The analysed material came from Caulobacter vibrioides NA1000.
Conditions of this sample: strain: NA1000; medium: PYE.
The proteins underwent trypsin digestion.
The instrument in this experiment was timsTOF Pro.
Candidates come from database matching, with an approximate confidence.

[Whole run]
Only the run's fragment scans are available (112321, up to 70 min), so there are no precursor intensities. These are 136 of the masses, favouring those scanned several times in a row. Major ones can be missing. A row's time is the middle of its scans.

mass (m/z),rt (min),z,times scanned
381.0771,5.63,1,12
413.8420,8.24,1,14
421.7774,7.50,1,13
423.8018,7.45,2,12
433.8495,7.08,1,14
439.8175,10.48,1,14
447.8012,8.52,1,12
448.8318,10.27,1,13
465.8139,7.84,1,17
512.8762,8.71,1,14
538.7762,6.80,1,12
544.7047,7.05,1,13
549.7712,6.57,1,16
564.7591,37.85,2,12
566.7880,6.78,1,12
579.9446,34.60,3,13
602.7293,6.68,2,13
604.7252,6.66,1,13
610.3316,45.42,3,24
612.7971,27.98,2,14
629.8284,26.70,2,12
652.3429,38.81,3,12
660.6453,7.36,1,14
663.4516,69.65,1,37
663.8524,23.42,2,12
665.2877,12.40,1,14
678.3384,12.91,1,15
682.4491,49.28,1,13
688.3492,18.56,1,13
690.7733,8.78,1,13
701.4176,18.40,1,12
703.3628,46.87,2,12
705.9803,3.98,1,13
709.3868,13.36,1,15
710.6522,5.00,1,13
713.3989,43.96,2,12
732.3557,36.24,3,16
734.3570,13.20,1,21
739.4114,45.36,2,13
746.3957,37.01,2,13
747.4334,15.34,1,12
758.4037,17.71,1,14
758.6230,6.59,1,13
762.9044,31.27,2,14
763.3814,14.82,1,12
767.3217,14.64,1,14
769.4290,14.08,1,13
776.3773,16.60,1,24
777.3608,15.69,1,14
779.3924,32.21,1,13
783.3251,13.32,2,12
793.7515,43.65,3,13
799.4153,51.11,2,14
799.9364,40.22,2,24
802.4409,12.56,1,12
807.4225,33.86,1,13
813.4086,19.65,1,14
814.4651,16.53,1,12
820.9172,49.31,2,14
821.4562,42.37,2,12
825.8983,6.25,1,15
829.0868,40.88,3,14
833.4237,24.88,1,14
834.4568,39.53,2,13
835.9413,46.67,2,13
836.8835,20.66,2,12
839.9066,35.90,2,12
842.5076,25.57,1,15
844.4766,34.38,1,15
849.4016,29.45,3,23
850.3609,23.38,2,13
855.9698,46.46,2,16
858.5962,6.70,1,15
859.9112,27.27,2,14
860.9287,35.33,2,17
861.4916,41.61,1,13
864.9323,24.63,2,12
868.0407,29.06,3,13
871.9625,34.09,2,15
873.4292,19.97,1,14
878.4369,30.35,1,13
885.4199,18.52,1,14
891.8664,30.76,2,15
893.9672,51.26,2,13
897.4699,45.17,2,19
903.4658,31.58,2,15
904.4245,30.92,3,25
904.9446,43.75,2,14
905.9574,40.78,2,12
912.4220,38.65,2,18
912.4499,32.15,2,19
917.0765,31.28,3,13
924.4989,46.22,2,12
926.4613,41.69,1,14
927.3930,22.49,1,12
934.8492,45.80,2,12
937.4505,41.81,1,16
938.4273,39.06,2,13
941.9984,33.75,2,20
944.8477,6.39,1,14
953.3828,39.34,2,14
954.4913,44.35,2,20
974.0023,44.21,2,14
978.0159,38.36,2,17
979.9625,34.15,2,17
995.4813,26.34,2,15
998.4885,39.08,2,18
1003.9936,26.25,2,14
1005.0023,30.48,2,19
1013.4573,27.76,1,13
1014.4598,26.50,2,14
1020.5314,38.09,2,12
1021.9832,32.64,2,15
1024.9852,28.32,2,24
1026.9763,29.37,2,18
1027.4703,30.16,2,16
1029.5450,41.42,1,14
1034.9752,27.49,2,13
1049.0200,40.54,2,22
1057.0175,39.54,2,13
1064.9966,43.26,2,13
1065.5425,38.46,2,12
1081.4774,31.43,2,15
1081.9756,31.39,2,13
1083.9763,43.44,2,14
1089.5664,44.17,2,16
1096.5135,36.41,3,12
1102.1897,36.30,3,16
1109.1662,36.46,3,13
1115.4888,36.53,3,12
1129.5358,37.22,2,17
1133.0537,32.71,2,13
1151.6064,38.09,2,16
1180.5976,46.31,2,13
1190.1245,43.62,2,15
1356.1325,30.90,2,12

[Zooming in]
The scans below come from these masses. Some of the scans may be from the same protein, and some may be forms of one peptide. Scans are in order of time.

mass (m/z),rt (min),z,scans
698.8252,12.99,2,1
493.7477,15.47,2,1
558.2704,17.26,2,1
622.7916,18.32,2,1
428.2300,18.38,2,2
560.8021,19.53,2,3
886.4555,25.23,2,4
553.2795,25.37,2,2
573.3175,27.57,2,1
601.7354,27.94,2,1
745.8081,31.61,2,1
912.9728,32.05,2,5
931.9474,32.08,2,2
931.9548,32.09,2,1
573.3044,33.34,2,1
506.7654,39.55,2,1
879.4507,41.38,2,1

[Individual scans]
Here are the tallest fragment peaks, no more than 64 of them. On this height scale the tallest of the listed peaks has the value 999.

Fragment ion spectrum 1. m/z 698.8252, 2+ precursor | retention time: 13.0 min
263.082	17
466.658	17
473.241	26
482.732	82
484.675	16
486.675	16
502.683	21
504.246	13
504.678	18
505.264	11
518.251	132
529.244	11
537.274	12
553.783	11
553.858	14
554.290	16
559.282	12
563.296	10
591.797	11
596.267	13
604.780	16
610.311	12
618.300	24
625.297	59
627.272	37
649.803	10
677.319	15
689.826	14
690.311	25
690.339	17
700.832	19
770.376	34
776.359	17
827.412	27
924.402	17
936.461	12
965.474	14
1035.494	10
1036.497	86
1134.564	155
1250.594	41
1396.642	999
Marked peaks: y2 +DE = 263.082; y6 = 627.272; y9 +PAE = 924.402; y11++ +QR = 604.780; b4 = 473.241; b7 +PAE = 770.376; b9++ +GH = 482.732; b10 +A = 1035.494; b10++ = 518.251; b11 +V = 1134.564; b12++ +D = 625.297; y11-NH3++ = 596.267; precursor-H2O++ = 689.826; precursor-NH3++ = 690.311; precursor = 1396.642
Sequence: TSQRPAEGHAVDE - very high
From: Inosine-uridine nucleoside N-ribohydrolase (CCNA_02005, A0A0H3C7Y5)

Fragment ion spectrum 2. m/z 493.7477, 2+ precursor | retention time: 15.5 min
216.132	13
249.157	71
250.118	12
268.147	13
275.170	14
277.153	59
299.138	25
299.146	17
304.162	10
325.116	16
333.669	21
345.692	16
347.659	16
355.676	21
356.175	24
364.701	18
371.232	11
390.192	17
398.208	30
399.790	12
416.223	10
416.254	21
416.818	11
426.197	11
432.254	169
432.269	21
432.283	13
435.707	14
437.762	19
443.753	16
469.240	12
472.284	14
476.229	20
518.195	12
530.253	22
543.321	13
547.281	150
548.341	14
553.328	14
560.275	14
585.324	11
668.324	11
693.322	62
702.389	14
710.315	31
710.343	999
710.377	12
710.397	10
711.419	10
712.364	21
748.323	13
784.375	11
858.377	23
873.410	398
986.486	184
Marked peaks: y2 +ER = 304.162; y3 +K = 432.254; y4 +D = 547.281; y5 +Y = 710.343; y5++ = 355.676; y6 +Y = 873.410; b2 +LY = 277.153; y4-NH3 = 530.253; y5-NH3 = 693.322; a2 = 249.157; precursor = 986.486
Sequence: LYYDKER - very high
From: NADH-quinone oxidoreductase subunit I (nuoI, Q9A6Y4)

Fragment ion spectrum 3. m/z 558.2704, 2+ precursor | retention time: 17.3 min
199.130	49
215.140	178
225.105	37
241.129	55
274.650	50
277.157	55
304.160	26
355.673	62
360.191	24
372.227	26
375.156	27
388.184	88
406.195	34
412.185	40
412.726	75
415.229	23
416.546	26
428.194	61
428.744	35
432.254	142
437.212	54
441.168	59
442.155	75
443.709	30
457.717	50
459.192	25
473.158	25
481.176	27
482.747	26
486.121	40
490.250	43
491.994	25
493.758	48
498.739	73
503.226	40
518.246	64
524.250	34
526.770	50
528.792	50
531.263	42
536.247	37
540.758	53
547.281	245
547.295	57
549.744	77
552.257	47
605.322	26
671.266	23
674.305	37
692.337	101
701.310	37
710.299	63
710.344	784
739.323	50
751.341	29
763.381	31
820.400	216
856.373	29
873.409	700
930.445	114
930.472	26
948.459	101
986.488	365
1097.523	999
Against scan 2, this peptide measures about 129.05 Da heavier. Recurring here: scan 2's y2, y3, y4, y5, y5++ and y6. Moved by the same mass: scan 2's b2 to 406.195 (b3 here).
Marked peaks: y2 +ER = 304.160; y3 +K = 432.254; y4 +D = 547.281; y5 +Y = 710.344; y5++ = 355.673; y6 +Y = 873.409; y7 +L = 986.488; b3 +ELY = 406.195; y3-NH3 = 415.229; y5-H2O = 692.337; y6-NH3 = 856.373; b3-H2O = 388.184; a2 = 215.140
Sequence: ELYYDKER - very high
From: NADH-quinone oxidoreductase subunit I (nuoI, Q9A6Y4)

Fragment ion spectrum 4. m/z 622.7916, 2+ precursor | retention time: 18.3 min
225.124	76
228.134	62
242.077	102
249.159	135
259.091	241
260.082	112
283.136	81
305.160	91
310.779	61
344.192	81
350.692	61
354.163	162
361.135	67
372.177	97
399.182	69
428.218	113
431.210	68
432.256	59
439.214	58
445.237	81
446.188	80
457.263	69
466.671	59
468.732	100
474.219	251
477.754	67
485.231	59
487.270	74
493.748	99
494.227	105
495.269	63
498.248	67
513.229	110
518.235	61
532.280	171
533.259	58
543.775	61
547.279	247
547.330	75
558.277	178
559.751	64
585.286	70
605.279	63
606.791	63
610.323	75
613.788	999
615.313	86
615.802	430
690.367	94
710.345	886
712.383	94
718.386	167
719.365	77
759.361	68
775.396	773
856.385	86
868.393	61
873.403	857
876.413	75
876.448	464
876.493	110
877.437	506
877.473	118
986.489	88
Against scan 3, the neutral mass is about 129.04 Da heavier. Recurring here: that scan's y3, y4, y5, y6 and y7.
Marked peaks: y3 +KER = 432.256; y4 +D = 547.279; y5 +Y = 710.345; y6 +Y = 873.403; y7 +L = 986.489; y7++ = 493.748; y8++ +E = 558.277; b2 +EE = 259.091; b3 +L = 372.177; y6-NH3 = 856.385; y7-NH3++ = 485.231; b3-H2O = 354.163; precursor-H2O++ = 613.788
Sequence: EELYYDKER - very high
From: NADH-quinone oxidoreductase subunit I (nuoI, Q9A6Y4)

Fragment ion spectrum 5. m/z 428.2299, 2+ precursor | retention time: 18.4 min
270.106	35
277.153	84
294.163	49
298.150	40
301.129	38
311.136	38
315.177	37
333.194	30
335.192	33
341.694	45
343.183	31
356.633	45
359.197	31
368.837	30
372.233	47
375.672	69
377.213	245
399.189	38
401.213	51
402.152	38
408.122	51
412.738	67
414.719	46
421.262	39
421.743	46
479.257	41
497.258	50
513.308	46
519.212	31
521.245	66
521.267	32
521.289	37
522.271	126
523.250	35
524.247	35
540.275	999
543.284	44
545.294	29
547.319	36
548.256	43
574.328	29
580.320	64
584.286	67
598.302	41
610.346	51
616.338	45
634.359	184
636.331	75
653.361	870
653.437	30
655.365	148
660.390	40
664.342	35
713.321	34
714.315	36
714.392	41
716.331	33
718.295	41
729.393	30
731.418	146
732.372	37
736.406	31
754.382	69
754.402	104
Marked peaks: y3 +TTR = 377.213; y4 +Y = 540.275; y5 +L = 653.361; y6 +T = 754.402; y3-H2O = 359.197; y4-H2O = 522.271; y4-NH3 = 523.250; y5-NH3 = 636.331; y6-H2O = 736.406; int LY = 277.153
Sequence: TTLYTTR - high
From: Organic hydroperoxide resistance protein (CCNA_00963, A0A0H3C6V9)

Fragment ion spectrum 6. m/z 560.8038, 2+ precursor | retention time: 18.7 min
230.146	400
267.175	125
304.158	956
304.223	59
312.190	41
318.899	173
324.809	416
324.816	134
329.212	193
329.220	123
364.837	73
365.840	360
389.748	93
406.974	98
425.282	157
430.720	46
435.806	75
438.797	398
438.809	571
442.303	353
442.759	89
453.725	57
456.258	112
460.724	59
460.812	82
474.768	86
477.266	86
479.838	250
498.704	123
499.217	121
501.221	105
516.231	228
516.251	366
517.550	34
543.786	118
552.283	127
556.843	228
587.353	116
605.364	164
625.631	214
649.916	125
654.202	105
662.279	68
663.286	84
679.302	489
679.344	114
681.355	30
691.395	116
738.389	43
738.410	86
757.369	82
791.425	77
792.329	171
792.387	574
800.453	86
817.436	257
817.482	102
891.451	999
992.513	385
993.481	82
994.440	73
Marked peaks: y2 +ER = 304.158; y4 +PN[Deamidated] = 516.251; y5 +Y = 679.302; y6 +I = 792.387; y7 +V = 891.451; y8 +T = 992.513; b2 +KT = 230.146; b3 +V = 329.220; b4 +I = 442.303; b5 +Y = 605.364; b7 +PN[Deamidated] = 817.436; y4-NH3 = 499.217; y5-NH3 = 662.279; b3-NH3 = 312.190; b4-NH3 = 425.282; b5-H2O = 587.353; precursor-NH3++ = 552.283; int TVIY = 477.266
Sequence: KTVIYPN[Deamidated]ER - very high
From: NADH-quinone oxidoreductase subunit I (nuoI, Q9A6Y4)

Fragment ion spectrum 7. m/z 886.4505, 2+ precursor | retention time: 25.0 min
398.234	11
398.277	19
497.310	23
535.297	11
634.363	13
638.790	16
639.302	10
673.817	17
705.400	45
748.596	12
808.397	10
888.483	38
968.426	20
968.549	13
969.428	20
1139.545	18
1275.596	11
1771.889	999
Marked peaks: y7 = 808.397; y8 +C[Carbamidomethyl] = 968.426; y11 +HAV = 1275.596; y12++ +A = 673.817; b6 = 497.310; b7 +H = 634.363; b8 +A = 705.400; precursor = 1771.889; y8 13C = 969.428
Sequence: ALVAAAHAVC[Carbamidomethyl]PYSNATR - high
From: Organic hydroperoxide resistance protein (CCNA_00963, A0A0H3C6V9)

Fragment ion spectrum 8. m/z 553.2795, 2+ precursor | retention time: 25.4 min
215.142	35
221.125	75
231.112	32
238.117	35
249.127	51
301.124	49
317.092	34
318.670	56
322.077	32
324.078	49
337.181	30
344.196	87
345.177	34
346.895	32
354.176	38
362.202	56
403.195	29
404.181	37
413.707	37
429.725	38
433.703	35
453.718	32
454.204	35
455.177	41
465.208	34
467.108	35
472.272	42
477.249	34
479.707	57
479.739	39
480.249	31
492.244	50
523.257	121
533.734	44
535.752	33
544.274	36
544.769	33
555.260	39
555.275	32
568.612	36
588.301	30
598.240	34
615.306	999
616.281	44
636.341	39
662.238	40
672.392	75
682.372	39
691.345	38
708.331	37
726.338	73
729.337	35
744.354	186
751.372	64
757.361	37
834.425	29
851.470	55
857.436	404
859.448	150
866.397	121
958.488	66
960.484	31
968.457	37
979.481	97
Marked peaks: y6 = 615.306; y7 +E = 744.354; y8 +L = 857.436; y9 +T = 958.488; y9++ = 479.739; b2 +FT = 249.127; b3 +L = 362.202; b5 +EP = 588.301; y7-H2O = 726.338; b2-H2O = 231.112; b3-H2O = 344.196; a2 = 221.125; precursor-H2O++ = 544.274; precursor-NH3++ = 544.769; int PGQA = 354.176
Sequence: FTLEPGQADK - very high
From: DUF3052 domain-containing protein (CCNA_02657, A0A0H3CB58)

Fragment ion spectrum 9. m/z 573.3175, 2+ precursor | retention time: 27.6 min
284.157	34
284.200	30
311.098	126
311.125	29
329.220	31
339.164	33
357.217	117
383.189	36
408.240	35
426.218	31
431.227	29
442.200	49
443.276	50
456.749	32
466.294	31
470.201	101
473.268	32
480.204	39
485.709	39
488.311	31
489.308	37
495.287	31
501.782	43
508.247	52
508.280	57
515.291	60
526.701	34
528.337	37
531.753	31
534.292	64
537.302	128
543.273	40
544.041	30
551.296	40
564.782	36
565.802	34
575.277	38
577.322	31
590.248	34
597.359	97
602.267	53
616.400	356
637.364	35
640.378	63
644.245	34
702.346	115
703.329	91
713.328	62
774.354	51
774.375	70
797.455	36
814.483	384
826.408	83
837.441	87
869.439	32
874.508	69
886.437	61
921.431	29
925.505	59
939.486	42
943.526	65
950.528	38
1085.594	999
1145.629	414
Marked peaks: none
Sequence: unknown

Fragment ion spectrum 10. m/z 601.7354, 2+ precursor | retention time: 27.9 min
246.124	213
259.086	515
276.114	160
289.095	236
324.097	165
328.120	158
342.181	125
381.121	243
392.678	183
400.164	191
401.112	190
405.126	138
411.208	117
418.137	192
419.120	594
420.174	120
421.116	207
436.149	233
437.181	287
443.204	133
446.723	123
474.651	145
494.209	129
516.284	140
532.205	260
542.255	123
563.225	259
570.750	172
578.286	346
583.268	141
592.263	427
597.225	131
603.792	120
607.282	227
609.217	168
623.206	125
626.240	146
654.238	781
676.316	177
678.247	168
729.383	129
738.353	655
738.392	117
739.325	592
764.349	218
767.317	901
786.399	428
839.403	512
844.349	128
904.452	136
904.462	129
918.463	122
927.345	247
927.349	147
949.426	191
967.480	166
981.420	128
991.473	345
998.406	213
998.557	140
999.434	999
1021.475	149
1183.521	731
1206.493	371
Marked peaks: y2 +QE = 276.114; y3 +C[Carbamidomethyl] = 436.149; b3 +C[Carbamidomethyl]IY = 437.181; b4 +C[Carbamidomethyl] = 597.225; b5 +G = 654.238; b6 +L = 767.317; b7 +C[Carbamidomethyl] = 927.349; y3-H2O = 418.137; y3-NH3 = 419.120; y4-NH3 = 532.205; a2 = 246.124; a5 = 626.240; a6 = 739.325; int YC[Carbamidomethyl]G = 381.121
Sequence: C[Carbamidomethyl]IYC[Carbamidomethyl]GLC[Carbamidomethyl]QE - very high
From: NADH-quinone oxidoreductase subunit I (nuoI, Q9A6Y4)

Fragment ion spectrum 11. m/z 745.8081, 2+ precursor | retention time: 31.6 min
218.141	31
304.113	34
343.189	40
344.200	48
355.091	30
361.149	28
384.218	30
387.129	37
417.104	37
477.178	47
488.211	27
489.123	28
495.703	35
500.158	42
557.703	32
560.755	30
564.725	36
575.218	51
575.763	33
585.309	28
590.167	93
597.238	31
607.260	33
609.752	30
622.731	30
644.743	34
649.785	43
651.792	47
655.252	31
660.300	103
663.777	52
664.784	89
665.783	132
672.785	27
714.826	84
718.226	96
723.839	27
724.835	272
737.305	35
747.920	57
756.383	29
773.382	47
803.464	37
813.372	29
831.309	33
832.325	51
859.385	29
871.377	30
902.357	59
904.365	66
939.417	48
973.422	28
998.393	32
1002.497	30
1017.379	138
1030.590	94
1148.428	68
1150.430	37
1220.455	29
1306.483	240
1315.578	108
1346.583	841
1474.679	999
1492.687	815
Marked peaks: none
Sequence: no reliable match

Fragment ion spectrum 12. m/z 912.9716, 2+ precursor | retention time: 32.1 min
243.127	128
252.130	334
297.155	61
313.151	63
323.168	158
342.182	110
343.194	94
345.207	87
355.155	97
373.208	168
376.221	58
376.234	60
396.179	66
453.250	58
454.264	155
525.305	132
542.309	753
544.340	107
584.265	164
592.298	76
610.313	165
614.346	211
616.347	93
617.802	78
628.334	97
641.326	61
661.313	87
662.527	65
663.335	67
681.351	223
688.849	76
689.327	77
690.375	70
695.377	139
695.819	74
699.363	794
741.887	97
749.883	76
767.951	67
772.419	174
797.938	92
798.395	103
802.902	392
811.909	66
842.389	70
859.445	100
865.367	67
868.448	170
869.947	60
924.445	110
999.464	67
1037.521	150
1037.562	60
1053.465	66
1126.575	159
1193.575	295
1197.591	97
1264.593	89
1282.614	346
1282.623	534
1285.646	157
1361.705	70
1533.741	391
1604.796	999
Marked peaks: y7 = 614.346; y9 +SA = 772.419; y13 = 1126.575; y14 +A = 1197.591; b4 = 373.208; b7 +PSA = 628.334; b8 +A = 699.363; b15 = 1282.623; y6-H2O = 525.305; b7-H2O = 610.313; b8-H2O = 681.351; b14-H2O = 1193.575; b15-H2O = 1264.593; b18-H2O = 1533.741; b19-H2O = 1604.796; int PATAI = 454.264
Sequence: TIASPSAAPADASAAPATAIA - high
From: cytochrome-c oxidase (ccoN, A0A0H3C9F7)

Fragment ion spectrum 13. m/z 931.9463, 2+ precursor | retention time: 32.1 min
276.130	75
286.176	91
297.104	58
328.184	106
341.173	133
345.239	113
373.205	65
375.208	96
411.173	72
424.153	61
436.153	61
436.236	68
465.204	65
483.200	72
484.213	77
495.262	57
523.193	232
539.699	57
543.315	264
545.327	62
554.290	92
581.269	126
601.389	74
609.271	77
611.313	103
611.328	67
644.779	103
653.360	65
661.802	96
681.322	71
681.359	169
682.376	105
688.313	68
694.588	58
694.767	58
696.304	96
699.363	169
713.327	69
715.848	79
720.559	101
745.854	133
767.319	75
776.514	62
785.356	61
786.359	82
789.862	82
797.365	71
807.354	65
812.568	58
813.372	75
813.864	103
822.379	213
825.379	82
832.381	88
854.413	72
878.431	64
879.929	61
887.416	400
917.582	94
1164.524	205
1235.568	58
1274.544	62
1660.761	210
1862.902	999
Marked peaks: y6 = 543.315; y13 = 1164.524; y14 +A = 1235.568; b3 +TIA = 286.176; b4 +S = 373.205; b8 = 699.363; b19 = 1660.761; b8-H2O = 681.359; precursor = 1862.902
Sequence: TIASPSAAPADASAAPATAIA and a potassium ion in place of a proton (+37.956 Da), position not fixed by the fragments - low
From: cytochrome-c oxidase (ccoN, A0A0H3C9F7), if the peptide is right

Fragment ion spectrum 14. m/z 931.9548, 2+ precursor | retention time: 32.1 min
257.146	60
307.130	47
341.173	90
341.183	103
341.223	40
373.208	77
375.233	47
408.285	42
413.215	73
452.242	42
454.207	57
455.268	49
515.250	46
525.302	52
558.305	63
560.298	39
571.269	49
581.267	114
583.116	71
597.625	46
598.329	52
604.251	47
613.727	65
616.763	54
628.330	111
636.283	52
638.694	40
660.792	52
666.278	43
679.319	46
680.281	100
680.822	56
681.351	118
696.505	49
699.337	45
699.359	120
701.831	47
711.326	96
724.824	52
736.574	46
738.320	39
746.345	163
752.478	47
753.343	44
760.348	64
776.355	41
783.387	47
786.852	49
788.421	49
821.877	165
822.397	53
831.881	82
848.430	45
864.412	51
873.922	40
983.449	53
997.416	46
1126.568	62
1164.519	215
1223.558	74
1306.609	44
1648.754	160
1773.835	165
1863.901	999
Marked peaks: y13 = 1164.519; y15 +AA = 1306.609; y19 = 1648.754; b4 = 373.208; b7 +PSA = 628.330; b8 +A = 699.359; b20 = 1773.835; y6-H2O = 525.302; b5-H2O = 452.242; b8-H2O = 681.351; int APAT = 341.183
Sequence: TIASPSAAPADASAAPATAIA with a potassium ion in place of a proton (+37.956 Da); the site is not settled - low
From: cytochrome-c oxidase (ccoN, A0A0H3C9F7), if the peptide is right

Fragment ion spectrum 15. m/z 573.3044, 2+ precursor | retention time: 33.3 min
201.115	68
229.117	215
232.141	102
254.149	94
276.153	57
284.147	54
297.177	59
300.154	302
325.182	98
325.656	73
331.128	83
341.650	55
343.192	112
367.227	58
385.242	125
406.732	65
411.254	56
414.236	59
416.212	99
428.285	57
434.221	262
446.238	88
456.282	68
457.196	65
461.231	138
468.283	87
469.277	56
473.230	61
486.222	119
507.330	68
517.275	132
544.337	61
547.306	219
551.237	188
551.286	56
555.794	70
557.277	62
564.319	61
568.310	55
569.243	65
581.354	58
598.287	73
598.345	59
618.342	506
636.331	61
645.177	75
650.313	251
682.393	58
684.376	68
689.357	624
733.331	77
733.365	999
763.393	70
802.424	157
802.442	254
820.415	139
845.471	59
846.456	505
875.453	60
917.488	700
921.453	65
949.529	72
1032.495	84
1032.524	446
Marked peaks: y2 +EK = 276.153; y4 +GT = 434.221; y5 +L = 547.306; y6 +A = 618.342; y7 +D = 733.365; y8 +L = 846.456; y9 +A = 917.488; y10 +D = 1032.524; b2 +LD = 229.117; b3 +A = 300.154; y4-H2O = 416.212
Sequence: LDALDALGTEK - very high
From: Inosine-uridine nucleoside N-ribohydrolase (CCNA_02005, A0A0H3C7Y5)

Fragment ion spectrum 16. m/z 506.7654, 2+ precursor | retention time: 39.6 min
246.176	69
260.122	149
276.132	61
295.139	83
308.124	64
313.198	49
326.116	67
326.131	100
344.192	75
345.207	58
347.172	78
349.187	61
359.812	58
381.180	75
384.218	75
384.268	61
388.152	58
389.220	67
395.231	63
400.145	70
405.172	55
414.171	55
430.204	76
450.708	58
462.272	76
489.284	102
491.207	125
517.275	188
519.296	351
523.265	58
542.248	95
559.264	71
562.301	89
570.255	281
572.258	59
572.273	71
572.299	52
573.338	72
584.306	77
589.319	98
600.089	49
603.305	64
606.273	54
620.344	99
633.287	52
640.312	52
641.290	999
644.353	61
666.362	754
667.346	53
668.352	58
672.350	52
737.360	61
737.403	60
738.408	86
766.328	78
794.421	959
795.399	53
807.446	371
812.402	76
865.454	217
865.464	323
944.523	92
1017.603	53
Marked peaks: y3 +AMK = 349.187; y4 +L = 462.272; y5 +G = 519.296; y6 +F = 666.362; y7 +A = 737.403; y8 +G = 794.421; y9 +A = 865.464; b3 +FAG = 276.132; b4 +A = 347.172; int AFGL = 389.220
Sequence: FAGAFGLAMK - very high
From: NADH-quinone oxidoreductase subunit I (nuoI, Q9A6Y4)

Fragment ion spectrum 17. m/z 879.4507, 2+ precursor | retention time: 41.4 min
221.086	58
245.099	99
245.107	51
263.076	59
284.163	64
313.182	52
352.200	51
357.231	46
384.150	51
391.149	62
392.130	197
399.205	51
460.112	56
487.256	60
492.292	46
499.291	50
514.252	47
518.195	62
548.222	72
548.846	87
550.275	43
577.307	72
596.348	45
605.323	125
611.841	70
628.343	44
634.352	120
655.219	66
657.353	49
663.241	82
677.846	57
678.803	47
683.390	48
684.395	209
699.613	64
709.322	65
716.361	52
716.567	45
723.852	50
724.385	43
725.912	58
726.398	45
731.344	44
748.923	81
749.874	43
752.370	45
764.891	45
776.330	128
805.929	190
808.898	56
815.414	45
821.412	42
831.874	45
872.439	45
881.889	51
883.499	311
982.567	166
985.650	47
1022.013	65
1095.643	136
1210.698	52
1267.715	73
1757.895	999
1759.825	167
Marked peaks: y3 +EDE = 392.130; y5 +GV = 548.222; y6 +D = 663.241; y7 +I = 776.330; b7 = 683.390; b9 +TV = 883.499; b10 +V = 982.567; b11 +I = 1095.643; b12 +D = 1210.698; b13 +G = 1267.715; b13++ = 634.352; b16++ +VED = 805.929; precursor = 1757.895
Sequence: LGVKPGMTVVIDGVEDE - very high
From: DUF3052 domain-containing protein (CCNA_02657, A0A0H3CB58)

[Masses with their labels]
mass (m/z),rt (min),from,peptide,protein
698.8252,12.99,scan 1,TSQRPAEGHAVDE,Inosine-uridine nucleoside N-ribohydrolase (A0A0H3C7Y5)
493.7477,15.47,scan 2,LYYDKER,nuoI
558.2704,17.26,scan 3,ELYYDKER,nuoI
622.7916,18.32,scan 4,EELYYDKER,nuoI
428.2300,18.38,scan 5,TTLYTTR,Organic hydroperoxide resistance protein (A0A0H3C6V9)
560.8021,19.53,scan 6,KTVIYPN[Deamidated]ER,nuoI
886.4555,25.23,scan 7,ALVAAAHAVC[Carbamidomethyl]PYSNATR,Organic hydroperoxide resistance protein (A0A0H3C6V9)
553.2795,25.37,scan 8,FTLEPGQADK,DUF3052 domain-containing protein (A0A0H3CB58)
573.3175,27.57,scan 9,unknown,-
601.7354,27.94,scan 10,C[Carbamidomethyl]IYC[Carbamidomethyl]GLC[Carbamidomethyl]QE,nuoI
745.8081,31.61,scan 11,unknown,-
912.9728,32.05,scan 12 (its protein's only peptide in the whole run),TIASPSAAPADASAAPATAIA,ccoN (rests on one peptide)
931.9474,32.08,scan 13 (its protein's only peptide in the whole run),"TIASPSAAPADASAAPATAIA plus a potassium ion in place of a proton (+37.956 Da), site not determined (only a guess)","ccoN, if the peptide is right (rests on one peptide)"
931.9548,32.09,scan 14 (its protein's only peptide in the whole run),"TIASPSAAPADASAAPATAIA plus a potassium ion in place of a proton (+37.956 Da), site not determined (only a guess)","ccoN, if the peptide is right (rests on one peptide)"
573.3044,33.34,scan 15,LDALDALGTEK,Inosine-uridine nucleoside N-ribohydrolase (A0A0H3C7Y5)
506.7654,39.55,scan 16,FAGAFGLAMK,nuoI
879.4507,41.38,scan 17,LGVKPGMTVVIDGVEDE,DUF3052 domain-containing protein (A0A0H3CB58)

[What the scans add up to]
- Scans 1 and 15: 2 peptides of Inosine-uridine nucleoside N-ribohydrolase (CCNA_02005, A0A0H3C7Y5). These scans cover residues 94-106 and 203-213 of its 319 residues.
- Scans 2, 3, 4, 6, 10 and 16: 6 peptides of NADH-quinone oxidoreductase subunit I (nuoI, Q9A6Y4). These scans cover residues 17-26, 33-41, 103-111 and 132-140 of its 163 residues.
- Scans 5 and 7: 2 peptides of Organic hydroperoxide resistance protein (CCNA_00963, A0A0H3C6V9). These scans cover residues 2-8 and 110-126 of its 138 residues.
- Scans 8 and 17: 2 peptides of DUF3052 domain-containing protein (CCNA_02657, A0A0H3CB58). These scans cover residues 61-70 and 85-101 of its 198 residues.